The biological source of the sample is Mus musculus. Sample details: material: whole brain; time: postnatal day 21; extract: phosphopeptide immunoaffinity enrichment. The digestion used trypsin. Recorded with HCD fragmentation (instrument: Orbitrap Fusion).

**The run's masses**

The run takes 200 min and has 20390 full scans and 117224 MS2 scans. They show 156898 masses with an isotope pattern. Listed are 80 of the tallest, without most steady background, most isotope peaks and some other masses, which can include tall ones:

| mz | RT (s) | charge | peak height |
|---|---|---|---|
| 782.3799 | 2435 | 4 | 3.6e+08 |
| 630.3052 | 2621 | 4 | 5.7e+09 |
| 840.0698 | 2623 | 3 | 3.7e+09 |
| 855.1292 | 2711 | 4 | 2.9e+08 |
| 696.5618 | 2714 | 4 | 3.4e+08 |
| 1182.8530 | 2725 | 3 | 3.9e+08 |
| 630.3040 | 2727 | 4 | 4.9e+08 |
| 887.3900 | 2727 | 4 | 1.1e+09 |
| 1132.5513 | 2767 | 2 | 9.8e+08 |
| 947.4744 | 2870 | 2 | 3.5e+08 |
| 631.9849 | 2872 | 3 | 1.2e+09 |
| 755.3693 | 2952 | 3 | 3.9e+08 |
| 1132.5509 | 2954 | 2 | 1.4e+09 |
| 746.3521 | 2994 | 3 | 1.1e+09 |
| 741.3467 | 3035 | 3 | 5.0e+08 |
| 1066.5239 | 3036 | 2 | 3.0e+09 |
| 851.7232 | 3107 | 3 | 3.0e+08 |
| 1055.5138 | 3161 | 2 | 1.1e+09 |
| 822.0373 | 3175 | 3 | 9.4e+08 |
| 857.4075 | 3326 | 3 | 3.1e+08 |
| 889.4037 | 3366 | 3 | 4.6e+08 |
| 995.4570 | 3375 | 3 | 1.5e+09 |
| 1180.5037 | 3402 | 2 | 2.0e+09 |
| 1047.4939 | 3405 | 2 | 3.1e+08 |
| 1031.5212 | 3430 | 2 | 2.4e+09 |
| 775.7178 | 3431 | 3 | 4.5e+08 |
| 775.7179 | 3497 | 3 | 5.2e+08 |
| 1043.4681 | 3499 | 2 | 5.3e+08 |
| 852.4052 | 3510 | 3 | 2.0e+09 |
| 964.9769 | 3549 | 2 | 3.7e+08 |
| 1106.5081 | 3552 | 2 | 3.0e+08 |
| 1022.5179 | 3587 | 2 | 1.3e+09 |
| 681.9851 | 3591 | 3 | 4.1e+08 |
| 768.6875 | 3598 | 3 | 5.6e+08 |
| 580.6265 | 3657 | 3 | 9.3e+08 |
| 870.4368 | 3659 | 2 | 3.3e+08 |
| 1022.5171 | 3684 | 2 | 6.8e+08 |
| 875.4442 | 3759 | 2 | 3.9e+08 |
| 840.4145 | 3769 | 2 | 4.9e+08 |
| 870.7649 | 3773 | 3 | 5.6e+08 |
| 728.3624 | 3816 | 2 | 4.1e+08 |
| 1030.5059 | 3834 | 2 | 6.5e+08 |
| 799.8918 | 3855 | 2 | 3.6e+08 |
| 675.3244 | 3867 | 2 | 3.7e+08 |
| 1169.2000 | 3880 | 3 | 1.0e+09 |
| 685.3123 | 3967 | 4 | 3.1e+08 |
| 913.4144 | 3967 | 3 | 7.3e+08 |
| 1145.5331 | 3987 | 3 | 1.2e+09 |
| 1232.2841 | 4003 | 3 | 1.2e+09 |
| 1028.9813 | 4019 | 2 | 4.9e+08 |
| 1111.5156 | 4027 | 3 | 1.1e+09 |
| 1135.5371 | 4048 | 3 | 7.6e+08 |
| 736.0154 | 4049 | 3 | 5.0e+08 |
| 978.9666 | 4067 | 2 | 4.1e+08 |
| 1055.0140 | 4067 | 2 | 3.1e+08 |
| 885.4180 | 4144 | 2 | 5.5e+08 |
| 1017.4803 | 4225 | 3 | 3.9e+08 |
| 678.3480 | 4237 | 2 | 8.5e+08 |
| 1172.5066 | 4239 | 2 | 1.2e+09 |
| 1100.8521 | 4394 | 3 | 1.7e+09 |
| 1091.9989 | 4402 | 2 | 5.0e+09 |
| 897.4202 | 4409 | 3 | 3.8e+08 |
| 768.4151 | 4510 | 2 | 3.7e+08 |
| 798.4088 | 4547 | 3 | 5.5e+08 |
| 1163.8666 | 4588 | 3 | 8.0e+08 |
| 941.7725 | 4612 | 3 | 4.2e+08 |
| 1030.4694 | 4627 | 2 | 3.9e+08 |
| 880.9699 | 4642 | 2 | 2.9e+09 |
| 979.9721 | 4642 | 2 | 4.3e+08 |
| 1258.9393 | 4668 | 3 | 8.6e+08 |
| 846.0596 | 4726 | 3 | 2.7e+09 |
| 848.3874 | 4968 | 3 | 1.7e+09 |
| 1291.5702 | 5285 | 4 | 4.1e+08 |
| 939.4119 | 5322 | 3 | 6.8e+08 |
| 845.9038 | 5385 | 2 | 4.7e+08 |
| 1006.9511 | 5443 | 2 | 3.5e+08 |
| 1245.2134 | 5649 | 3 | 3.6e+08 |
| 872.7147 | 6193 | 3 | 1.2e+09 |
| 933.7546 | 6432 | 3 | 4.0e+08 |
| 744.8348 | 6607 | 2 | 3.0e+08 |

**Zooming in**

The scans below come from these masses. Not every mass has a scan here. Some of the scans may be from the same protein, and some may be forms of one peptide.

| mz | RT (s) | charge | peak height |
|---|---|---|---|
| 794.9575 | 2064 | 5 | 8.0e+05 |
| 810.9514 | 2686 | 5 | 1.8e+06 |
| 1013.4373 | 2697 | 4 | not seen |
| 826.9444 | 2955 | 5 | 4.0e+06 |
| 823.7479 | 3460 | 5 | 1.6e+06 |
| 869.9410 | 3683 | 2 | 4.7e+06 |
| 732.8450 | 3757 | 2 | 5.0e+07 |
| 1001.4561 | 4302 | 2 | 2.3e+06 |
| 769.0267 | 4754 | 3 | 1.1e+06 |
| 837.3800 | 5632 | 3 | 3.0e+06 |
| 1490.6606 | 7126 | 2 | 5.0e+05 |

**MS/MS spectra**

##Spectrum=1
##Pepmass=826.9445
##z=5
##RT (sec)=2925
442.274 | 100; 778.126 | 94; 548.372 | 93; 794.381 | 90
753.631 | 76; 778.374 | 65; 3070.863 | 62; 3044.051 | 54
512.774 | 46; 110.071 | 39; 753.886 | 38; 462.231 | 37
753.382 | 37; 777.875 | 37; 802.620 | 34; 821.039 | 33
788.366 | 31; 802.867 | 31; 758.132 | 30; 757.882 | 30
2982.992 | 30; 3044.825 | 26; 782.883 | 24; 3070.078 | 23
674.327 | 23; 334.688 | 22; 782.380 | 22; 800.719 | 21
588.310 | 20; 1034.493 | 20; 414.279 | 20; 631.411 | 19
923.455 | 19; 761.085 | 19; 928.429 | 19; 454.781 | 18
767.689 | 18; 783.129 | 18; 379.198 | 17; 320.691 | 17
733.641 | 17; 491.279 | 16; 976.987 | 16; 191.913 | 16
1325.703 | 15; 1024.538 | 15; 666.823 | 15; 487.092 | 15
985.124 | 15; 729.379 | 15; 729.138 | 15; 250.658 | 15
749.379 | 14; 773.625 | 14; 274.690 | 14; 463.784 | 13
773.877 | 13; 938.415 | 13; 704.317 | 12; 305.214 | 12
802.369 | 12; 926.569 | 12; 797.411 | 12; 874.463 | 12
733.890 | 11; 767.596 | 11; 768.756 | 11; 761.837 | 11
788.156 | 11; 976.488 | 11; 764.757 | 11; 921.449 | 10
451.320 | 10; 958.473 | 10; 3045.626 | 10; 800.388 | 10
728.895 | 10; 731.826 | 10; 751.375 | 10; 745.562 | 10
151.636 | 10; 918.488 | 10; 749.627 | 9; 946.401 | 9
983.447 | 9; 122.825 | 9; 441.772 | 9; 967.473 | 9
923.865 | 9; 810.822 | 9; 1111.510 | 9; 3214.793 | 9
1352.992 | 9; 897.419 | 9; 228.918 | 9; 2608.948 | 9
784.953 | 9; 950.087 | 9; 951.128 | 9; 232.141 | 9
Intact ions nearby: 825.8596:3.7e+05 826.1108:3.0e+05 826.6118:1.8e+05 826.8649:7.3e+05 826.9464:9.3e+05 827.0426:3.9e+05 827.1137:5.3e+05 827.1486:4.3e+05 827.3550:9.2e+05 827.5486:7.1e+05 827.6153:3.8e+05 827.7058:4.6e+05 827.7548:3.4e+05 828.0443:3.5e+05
Matched peaks:
451.320: y1
548.372: y2
274.690: y2++
729.379: y3
1024.538: y6
512.774: y6++
442.274: b1
334.688: b3++
797.411: b4
631.411: y3-H3PO4
926.569: y6-H3PO4
463.784: y6-H3PO4++
976.488: y16-H3PO4++
923.455: b6-H3PO4
462.231: b6-H3PO4++
810.822: b12-H3PO4++
923.865: b14-H3PO4++
414.279: a1
487.092: int M(ox)S(ph)DG
110.071: imm(H)
305.214: intact tag
976.987: y16-H3PO4++ isotope
Suggested sequence: (tmtpro)-HPEEGS(ph)PM(ox)S(ph)DGNPEHPSGQS(ph)HGPPTPPTT(ph)PK(tmtpro) (prob. 35%); else (tmtpro)-HPEEGS(ph)PM(ox)S(ph)DGNPEHPSGQSHGPPT(ph)PPTT(ph)PK(tmtpro) (prob. 30%); else (tmtpro)-HPEEGS(ph)PM(ox)S(ph)DGNPEHPS(ph)GQSHGPPTPPTT(ph)PK(tmtpro) (prob. 25%)
The doubt is over which residue is modified.
From: Transcription factor SOX-10 (Sox10, Q04888)

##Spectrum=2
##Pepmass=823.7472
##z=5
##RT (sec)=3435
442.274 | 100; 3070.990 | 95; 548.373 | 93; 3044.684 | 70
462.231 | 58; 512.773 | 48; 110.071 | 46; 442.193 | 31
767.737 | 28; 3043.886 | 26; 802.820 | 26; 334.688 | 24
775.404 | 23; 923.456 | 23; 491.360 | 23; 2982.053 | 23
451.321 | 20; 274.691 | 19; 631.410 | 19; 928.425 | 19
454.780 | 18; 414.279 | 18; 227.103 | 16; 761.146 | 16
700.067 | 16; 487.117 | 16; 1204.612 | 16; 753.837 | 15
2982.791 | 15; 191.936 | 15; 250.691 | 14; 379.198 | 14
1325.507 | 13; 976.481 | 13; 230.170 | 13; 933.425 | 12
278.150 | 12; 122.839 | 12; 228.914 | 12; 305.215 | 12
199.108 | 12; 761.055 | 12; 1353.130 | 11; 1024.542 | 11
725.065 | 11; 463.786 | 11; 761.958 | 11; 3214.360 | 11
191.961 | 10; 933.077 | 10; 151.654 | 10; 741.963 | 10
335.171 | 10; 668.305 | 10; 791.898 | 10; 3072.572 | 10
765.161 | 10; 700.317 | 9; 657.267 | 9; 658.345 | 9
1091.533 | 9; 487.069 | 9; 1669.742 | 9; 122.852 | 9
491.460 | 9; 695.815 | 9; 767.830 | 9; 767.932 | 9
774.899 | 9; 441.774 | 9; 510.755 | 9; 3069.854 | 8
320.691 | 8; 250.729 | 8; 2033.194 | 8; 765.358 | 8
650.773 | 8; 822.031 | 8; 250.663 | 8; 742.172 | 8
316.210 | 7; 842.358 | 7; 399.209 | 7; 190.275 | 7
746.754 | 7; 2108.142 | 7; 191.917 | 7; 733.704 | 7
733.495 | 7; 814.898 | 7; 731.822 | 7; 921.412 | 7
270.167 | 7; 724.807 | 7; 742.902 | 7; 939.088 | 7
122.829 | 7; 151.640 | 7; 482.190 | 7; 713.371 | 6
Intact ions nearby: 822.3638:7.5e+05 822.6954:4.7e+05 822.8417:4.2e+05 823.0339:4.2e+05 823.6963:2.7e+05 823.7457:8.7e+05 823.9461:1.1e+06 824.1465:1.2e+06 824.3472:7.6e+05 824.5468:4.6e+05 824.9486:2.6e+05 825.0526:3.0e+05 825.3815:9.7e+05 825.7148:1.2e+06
Matched peaks:
451.321: y1
548.373: y2
274.691: y2++
1024.542: y6
512.773: y6++
933.425: y14++
442.274: b1
270.167: b2++
334.688: b3++
399.209: b4++
631.410: y3-H3PO4
316.210: y3-H3PO4++
463.786: y6-H3PO4++
791.898: y12-H3PO4++
976.481: y16-H3PO4++
923.456: b6-H3PO4
462.231: b6-H3PO4++
510.755: b7-H3PO4++
802.820: b12-H3PO4++
414.279: a1
110.071: imm(H)
305.215: intact tag
Suggested sequence: (tmtpro)-HPEEGS(ph)PMS(ph)DGNPEHPSGQSHGPPT(ph)PPTT(ph)PK(tmtpro) (prob. 85%); else (tmtpro)-HPEEGS(ph)PMS(ph)DGNPEHPSGQS(ph)HGPPTPPTT(ph)PK(tmtpro) (prob. 10%)
The doubt is over which residue is modified.
From: Transcription factor SOX-10 (Sox10, Q04888)

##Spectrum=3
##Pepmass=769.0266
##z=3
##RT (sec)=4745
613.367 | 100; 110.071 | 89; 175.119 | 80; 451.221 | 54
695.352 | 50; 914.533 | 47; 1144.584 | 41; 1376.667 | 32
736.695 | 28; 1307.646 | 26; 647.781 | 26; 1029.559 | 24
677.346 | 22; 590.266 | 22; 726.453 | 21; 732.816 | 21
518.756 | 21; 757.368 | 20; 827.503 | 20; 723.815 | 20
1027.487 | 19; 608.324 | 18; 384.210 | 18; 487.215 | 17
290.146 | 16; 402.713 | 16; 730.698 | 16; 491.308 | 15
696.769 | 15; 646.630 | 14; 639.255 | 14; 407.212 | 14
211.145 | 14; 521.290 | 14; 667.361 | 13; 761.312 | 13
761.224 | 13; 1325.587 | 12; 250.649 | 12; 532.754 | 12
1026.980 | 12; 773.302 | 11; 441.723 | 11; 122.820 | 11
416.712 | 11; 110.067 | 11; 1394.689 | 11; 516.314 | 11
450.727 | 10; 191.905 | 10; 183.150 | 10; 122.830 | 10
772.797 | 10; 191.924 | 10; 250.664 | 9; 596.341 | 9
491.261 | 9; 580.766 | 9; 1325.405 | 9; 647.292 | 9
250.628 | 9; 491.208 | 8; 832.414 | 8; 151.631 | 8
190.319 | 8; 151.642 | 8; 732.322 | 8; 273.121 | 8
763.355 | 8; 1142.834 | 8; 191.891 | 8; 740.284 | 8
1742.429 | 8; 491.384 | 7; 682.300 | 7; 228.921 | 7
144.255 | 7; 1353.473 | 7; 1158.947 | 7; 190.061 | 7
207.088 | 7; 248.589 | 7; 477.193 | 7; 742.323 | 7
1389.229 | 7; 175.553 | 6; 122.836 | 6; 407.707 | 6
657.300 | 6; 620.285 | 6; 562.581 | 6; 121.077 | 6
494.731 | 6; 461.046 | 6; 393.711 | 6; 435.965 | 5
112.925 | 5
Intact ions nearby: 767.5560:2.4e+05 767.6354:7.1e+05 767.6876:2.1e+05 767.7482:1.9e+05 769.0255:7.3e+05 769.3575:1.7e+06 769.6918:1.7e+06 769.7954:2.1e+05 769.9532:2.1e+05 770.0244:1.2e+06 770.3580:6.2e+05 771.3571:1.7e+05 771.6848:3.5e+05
Matched peaks:
175.119: y1
290.146: y2
516.314: y4
613.367: y5
726.453: y6
827.503: y7
914.533: y8
1029.559: y9
1144.584: y10
1307.646: y11
1394.689: y12
273.121: y2-NH3
596.341: y5-NH3
1376.667: y12-H2O
757.368: y13-H2O++
407.212: b5-H3PO4++
450.727: b6-H3PO4++
491.208: b6-NH3++
647.292: b9-H3PO4++
763.355: parent-NH3+++
110.071: imm(H)
Suggested sequence: (tmtpro)-S(ph)QSSHSYDDSTLPLIDR (prob. 60%); else (tmtpro)-SQS(ph)SHSYDDSTLPLIDR (prob. 15%); else (tmtpro)-SQSSHS(ph)YDDSTLPLIDR (prob. 15%); else (tmtpro)-SQSS(ph)HSYDDSTLPLIDR (prob. 10%)
The doubt is over which residue is modified.
From: Catenin delta-1 (Ctnnd1, P30999)

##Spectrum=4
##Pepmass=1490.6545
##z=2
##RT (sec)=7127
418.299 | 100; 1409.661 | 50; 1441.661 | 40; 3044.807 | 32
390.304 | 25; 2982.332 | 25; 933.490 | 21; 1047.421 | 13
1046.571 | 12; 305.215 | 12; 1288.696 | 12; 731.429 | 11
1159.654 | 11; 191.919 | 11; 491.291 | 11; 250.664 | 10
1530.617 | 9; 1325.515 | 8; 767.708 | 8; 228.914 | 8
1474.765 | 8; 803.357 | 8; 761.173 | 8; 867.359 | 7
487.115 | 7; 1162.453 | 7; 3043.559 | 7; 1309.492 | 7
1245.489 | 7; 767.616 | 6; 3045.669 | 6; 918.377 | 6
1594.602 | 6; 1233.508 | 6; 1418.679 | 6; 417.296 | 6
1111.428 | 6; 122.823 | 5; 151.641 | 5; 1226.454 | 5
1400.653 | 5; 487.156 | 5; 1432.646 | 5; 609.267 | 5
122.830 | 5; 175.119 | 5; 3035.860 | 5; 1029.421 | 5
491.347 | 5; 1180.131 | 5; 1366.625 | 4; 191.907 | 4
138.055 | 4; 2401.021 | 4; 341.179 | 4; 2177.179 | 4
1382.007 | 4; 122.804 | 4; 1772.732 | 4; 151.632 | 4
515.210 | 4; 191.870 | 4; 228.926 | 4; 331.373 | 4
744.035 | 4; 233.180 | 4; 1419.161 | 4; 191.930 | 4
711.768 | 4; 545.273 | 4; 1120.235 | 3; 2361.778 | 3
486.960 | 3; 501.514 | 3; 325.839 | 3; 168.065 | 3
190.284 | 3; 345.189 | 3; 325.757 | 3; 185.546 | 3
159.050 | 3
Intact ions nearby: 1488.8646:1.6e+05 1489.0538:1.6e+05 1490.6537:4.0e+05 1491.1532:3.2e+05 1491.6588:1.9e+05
Matched peaks:
175.119: y1
609.267: y5
867.359: y7
1111.428: y9
1226.454: y10
418.299: b1
731.429: b4
933.490: b6
1046.571: b7
1159.654: b8
1288.696: b9
1474.765: b11
345.189: y3-CH4SO
545.273: y5-CH4SO
803.357: y7-CH4SO
918.377: y8-CH4SO
1047.421: y9-CH4SO
1162.453: y10-CH4SO
1309.492: y11-H3PO4
1594.602: y14-H3PO4
390.304: a1
1441.661: parent-H3PO4++
305.215: intact tag
Suggested sequence: (tmtpro)-LPSESDLLEGEVT(ph)DEDEEAEM(ox)SR (prob. 99%)
From: Inactive phospholipase C-like protein 1 (Plcl1, Q3USB7)

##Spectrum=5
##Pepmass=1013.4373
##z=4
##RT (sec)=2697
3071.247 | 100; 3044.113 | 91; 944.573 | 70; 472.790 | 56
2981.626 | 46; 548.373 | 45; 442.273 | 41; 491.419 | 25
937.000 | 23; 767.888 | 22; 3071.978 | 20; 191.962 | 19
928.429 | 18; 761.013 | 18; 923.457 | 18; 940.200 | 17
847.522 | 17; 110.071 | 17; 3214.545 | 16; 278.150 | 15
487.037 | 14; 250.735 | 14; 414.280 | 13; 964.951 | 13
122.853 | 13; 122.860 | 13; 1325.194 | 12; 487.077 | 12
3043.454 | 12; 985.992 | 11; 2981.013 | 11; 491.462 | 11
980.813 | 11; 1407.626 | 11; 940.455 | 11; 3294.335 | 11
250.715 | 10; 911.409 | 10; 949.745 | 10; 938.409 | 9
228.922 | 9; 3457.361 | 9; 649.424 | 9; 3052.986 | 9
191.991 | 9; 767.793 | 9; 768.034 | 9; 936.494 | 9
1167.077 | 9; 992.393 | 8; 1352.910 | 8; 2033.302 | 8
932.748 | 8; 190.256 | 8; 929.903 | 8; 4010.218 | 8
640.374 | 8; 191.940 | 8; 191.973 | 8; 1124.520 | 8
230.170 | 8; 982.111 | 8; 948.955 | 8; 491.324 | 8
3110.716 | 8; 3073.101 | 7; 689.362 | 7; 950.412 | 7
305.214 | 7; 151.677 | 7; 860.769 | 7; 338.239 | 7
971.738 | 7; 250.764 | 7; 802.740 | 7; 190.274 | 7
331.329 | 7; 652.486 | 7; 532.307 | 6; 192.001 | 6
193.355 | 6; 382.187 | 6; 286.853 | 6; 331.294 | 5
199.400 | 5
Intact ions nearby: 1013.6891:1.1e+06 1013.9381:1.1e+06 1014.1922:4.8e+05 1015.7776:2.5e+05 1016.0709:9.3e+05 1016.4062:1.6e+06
Matched peaks:
548.373: y2
649.424: y3
847.522: y5
944.573: y6
472.790: y6++
1167.077: y19++
442.273: b1
936.494: y16-H3PO4++
923.457: b6-H3PO4
992.393: b15-H3PO4++
414.280: a1
640.374: a3
110.071: imm(H)
305.214: intact tag
Suggested sequence: (tmtpro)-HPEEGS(ph)PM(ox)S(ph)DGNPEHPSGQS(ph)HGPPTPPTTPK(tmtpro) (prob. 35%); else (tmtpro)-HPEEGS(ph)PM(ox)S(ph)DGNPEHPS(ph)GQSHGPPTPPTTPK(tmtpro) (prob. 30%); else (tmtpro)-HPEEGS(ph)PM(ox)S(ph)DGNPEHPSGQSHGPPT(ph)PPTTPK(tmtpro) (prob. 20%)
The doubt is over which residue is modified.
From: Transcription factor SOX-10 (Sox10, Q04888)

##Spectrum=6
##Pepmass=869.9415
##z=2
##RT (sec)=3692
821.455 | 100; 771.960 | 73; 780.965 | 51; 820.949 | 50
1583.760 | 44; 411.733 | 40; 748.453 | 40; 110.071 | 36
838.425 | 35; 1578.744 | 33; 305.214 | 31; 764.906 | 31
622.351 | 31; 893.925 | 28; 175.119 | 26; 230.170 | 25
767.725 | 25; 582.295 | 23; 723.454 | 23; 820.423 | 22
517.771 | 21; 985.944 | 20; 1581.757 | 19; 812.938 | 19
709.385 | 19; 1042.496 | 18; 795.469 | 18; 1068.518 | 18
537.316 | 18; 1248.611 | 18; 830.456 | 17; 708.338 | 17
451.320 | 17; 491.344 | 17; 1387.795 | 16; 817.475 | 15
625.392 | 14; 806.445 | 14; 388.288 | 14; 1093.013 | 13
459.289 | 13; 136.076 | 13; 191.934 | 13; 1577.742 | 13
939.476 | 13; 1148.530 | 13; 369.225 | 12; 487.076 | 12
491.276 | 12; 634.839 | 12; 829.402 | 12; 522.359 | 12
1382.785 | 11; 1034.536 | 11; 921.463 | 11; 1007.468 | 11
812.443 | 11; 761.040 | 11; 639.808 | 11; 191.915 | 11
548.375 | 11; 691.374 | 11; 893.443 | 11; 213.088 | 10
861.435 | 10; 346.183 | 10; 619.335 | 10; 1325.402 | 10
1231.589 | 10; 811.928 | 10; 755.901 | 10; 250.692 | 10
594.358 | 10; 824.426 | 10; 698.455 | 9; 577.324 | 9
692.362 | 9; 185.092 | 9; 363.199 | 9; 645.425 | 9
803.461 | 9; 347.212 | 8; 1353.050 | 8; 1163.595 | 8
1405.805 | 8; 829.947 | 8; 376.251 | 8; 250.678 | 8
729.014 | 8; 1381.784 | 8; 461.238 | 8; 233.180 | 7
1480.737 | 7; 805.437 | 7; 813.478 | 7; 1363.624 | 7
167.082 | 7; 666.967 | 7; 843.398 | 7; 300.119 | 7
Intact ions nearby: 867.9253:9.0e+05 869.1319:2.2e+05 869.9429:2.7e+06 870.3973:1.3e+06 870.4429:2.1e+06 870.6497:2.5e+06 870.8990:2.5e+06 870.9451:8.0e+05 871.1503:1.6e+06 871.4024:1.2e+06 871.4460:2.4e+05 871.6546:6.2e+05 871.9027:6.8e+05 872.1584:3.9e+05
Matched peaks:
175.119: y1
363.199: y3
692.362: y6
1007.468: y9
1248.611: y11
1363.624: y12
376.251: b1
491.276: b2
619.335: b3
803.461: b5
1231.589: y11-NH3
861.435: parent-NH3++
305.214: intact tag
Suggested sequence: (tmtpro)-ADQLADESLESTR (prob. 90%)
From: Synaptosomal-associated protein 25 (Snap25, P60879)

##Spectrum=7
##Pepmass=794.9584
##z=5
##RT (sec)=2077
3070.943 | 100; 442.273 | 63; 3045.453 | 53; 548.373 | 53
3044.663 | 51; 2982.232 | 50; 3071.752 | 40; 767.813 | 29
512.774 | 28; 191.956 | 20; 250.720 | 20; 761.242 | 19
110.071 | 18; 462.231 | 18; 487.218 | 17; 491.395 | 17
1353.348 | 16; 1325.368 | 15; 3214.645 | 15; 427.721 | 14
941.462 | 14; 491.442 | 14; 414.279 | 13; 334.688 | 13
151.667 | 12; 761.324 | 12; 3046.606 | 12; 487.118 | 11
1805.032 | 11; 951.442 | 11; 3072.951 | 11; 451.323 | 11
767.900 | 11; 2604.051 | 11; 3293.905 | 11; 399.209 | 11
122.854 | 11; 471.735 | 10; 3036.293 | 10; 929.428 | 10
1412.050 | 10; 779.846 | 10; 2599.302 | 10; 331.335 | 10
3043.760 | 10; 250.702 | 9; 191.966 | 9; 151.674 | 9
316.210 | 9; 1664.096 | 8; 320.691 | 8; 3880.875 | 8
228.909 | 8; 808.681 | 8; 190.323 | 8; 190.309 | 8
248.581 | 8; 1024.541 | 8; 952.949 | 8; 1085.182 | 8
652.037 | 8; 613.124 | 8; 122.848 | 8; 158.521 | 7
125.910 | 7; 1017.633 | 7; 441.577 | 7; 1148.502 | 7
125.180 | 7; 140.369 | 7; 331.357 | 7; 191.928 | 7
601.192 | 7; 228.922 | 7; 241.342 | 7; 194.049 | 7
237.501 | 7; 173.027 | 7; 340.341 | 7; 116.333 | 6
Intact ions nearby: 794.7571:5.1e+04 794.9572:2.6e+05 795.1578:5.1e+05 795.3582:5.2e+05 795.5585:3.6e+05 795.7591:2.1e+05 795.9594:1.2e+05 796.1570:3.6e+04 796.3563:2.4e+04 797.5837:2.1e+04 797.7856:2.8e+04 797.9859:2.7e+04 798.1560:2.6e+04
Matched peaks:
451.323: y1
548.373: y2
1024.541: y6
512.774: y6++
442.273: b1
334.688: b3++
399.209: b4++
427.721: b5++
941.462: b6
779.846: b12++
316.210: y3-H3PO4++
462.231: b6-H2O++
414.279: a1
110.071: imm(H)
Suggested sequence: (tmtpro)-HPEEGSPM(ox)SDGNPEHPSGQSHGPPT(ph)PPTT(ph)PK(tmtpro) (prob. 45%); else (tmtpro)-HPEEGSPM(ox)SDGNPEHPSGQS(ph)HGPPTPPTT(ph)PK(tmtpro) (prob. 25%); else (tmtpro)-HPEEGSPM(ox)SDGNPEHPS(ph)GQSHGPPTPPTT(ph)PK(tmtpro) (prob. 15%)
The doubt is over which residue is modified.
From: Transcription factor SOX-10 (Sox10, Q04888), if the peptide is right

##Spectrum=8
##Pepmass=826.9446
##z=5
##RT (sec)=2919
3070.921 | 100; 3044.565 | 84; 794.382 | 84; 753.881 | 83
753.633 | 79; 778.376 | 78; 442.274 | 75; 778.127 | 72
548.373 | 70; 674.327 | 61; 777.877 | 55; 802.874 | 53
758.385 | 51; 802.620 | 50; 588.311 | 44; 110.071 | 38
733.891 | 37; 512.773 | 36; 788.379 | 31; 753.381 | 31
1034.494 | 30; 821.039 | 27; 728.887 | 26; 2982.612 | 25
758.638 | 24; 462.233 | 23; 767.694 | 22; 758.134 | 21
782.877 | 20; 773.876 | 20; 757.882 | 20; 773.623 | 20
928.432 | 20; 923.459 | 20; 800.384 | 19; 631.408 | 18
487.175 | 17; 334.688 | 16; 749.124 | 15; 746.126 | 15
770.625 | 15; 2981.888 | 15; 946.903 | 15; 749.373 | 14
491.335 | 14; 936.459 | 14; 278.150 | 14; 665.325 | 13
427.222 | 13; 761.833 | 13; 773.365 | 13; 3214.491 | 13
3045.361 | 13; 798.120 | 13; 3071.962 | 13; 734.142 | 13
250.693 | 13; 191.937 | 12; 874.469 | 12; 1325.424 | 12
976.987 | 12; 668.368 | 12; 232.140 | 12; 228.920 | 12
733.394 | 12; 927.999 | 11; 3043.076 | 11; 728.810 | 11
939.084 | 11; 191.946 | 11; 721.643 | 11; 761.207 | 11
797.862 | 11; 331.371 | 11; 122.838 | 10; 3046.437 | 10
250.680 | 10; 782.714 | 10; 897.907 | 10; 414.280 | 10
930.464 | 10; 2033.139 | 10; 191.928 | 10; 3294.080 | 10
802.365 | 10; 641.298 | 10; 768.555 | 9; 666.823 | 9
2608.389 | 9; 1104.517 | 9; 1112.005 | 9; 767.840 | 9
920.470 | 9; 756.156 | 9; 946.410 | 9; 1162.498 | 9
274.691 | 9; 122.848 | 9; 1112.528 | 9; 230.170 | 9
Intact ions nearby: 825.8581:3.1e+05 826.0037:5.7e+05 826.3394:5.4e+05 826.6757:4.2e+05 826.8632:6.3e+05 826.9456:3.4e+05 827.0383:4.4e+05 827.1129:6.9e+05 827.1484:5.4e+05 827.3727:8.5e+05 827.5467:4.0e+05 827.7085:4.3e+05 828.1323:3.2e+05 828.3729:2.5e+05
Matched peaks:
548.373: y2
274.691: y2++
512.773: y6++
442.274: b1
668.368: b3
334.688: b3++
631.408: y3-H3PO4
923.459: b6-H3PO4
462.233: b6-H3PO4++
414.280: a1
110.071: imm(H)
Suggested sequence: (tmtpro)-HPEEGS(ph)PM(ox)S(ph)DGNPEHPSGQS(ph)HGPPTPPTT(ph)PK(tmtpro) (prob. 10%); else (tmtpro)-HPEEGS(ph)PM(ox)S(ph)DGNPEHPSGQSHGPPT(ph)PPTT(ph)PK(tmtpro) (prob. 10%); else (tmtpro)-HPEEGS(ph)PM(ox)S(ph)DGNPEHPS(ph)GQSHGPPTPPTT(ph)PK(tmtpro) (prob. 5%); else (tmtpro)-HPEEGS(ph)PM(ox)SDGNPEHPSGQSHGPPT(ph)PPT(ph)T(ph)PK(tmtpro) (prob. 5%)
The doubt is over which residue is modified.
From: Transcription factor SOX-10 (Sox10, Q04888), if the peptide is right

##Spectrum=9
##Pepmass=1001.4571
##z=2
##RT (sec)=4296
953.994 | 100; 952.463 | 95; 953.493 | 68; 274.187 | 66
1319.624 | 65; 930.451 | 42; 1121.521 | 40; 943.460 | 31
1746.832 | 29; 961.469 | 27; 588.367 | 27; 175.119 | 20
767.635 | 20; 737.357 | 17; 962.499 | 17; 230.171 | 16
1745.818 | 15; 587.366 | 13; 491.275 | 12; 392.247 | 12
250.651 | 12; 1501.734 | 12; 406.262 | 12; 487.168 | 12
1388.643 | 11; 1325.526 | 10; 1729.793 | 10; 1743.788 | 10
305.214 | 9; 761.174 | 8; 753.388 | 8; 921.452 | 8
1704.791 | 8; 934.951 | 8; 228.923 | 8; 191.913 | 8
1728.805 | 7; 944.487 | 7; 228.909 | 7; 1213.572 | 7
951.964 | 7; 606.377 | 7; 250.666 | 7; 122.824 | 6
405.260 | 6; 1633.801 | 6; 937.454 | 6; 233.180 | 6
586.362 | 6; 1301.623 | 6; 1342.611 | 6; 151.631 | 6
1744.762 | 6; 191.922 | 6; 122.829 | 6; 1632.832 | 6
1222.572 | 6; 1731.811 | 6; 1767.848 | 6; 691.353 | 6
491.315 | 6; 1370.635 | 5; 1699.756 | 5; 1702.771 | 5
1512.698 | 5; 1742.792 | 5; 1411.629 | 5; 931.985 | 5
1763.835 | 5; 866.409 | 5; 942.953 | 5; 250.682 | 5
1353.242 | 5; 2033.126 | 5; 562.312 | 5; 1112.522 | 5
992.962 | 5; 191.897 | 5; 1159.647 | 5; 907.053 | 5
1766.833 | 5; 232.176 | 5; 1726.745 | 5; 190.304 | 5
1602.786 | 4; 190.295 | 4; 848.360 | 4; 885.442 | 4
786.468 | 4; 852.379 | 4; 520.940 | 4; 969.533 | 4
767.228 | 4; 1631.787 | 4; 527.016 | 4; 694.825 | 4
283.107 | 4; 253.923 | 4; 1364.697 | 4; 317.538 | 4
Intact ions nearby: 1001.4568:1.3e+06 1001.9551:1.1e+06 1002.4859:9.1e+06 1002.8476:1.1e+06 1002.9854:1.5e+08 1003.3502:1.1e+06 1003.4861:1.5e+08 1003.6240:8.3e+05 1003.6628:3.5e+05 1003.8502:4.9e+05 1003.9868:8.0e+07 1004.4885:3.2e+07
Matched peaks:
175.119: y1
274.187: y2
753.388: y7
1112.522: y10
1213.572: y11
1342.611: y12
392.247: b1
1411.629: y13-H3PO4
562.312: b3-H3PO4
691.353: b4-H3PO4
1222.572: b9-H3PO4
952.463: parent-H3PO4++
305.214: intact tag
Suggested sequence: (tmtpro)-STS(ph)ETTEEAFSSSVR (prob. 85%); else (tmtpro)-ST(ph)SETTEEAFSSSVR (prob. 10%)
The doubt is over which residue is modified.
From: MICOS complex subunit Mic60 (Immt, Q8CAQ8)

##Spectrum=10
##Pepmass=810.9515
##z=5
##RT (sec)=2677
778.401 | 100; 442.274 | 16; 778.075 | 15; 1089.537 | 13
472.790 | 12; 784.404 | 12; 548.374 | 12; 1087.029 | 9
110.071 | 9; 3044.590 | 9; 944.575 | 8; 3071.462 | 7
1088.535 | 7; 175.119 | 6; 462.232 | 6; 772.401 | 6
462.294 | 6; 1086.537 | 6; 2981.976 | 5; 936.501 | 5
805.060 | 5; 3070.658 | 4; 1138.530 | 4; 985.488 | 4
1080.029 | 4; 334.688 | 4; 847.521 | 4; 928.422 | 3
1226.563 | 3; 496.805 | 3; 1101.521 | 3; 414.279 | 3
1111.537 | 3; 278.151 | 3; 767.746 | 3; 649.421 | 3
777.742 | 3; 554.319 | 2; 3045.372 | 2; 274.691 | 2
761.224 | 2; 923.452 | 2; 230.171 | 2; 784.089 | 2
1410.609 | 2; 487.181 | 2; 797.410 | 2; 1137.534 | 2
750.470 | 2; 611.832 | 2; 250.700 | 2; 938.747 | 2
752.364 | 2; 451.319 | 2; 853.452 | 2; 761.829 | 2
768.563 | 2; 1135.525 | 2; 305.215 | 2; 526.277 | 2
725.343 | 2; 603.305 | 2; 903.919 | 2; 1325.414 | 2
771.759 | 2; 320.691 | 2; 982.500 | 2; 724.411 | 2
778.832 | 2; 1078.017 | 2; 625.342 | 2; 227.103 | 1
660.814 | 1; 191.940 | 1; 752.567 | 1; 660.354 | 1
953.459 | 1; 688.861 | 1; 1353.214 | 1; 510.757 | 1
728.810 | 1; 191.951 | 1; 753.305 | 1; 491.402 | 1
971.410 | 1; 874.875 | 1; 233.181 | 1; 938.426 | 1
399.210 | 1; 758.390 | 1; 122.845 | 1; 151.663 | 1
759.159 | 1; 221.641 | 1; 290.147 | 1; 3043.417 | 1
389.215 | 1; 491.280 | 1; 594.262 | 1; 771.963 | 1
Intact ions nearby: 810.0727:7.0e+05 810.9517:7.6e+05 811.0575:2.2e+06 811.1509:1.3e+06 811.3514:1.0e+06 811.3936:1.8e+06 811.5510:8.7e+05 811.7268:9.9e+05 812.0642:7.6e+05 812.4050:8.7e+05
Against scan 2, this peptide measures about 63.98 Da lighter. Shared peaks include scan 2's b1, b3++, b4++, y1, y2 and y2++.
Matched peaks:
451.319: y1
548.374: y2
274.691: y2++
649.421: y3
750.470: y4
847.521: y5
944.575: y6
472.790: y6++
611.832: y8++
660.354: y9++
688.861: y10++
985.488: y16++
442.274: b1
221.641: b1++
334.688: b3++
797.410: b4
399.210: b4++
603.305: y8-NH3++
936.501: y16-H3PO4++
923.452: b6-H3PO4
462.232: b6-H3PO4++
510.757: b7-H3PO4++
414.279: a1
594.262: int PSGQSH
110.071: imm(H)
305.215: intact tag
Suggested sequence: (tmtpro)-HPEEGS(ph)PM(ox)S(ph)DGNPEHPSGQSHGPPT(ph)PPTTPK(tmtpro) (prob. 85%); else (tmtpro)-HPEEGS(ph)PM(ox)S(ph)DGNPEHPS(ph)GQSHGPPTPPTTPK(tmtpro) (prob. 5%)
The doubt is over which residue is modified.
From: Transcription factor SOX-10 (Sox10, Q04888)

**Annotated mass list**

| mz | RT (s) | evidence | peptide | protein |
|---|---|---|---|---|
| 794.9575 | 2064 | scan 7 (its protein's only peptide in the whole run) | (tmtpro)-HPEEGSPM(ox)SDGNPEHPSGQSHGPPT(ph)PPTT(ph)PK(tmtpro) (only a guess) | Sox10, if the peptide is right (rests on one peptide) |
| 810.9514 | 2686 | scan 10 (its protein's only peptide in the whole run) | (tmtpro)-HPEEGS(ph)PM(ox)S(ph)DGNPEHPSGQSHGPPT(ph)PPTTPK(tmtpro) (site uncertain) | Sox10 (rests on one peptide) |
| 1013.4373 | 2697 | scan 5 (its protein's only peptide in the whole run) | (tmtpro)-HPEEGS(ph)PM(ox)S(ph)DGNPEHPSGQS(ph)HGPPTPPTTPK(tmtpro) (site uncertain) | Sox10 (rests on one peptide) |
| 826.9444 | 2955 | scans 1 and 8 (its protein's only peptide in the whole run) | (tmtpro)-HPEEGS(ph)PM(ox)S(ph)DGNPEHPSGQS(ph)HGPPTPPTT(ph)PK(tmtpro) (site uncertain) | Sox10 (rests on one peptide) |
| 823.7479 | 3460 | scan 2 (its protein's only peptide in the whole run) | (tmtpro)-HPEEGS(ph)PMS(ph)DGNPEHPSGQSHGPPT(ph)PPTT(ph)PK(tmtpro) (site uncertain) | Sox10 (rests on one peptide) |
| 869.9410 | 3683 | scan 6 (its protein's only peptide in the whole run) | (tmtpro)-ADQLADESLESTR | Snap25 (rests on one peptide) |
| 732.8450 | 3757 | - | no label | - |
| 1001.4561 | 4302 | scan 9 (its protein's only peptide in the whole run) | (tmtpro)-STS(ph)ETTEEAFSSSVR (site uncertain) | Immt (rests on one peptide) |
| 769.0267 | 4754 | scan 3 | (tmtpro)-S(ph)QSSHSYDDSTLPLIDR (site uncertain) | Ctnnd1 |
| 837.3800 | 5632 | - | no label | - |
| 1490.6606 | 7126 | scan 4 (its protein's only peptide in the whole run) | (tmtpro)-LPSESDLLEGEVT(ph)DEDEEAEM(ox)SR | Plcl1 (rests on one peptide) |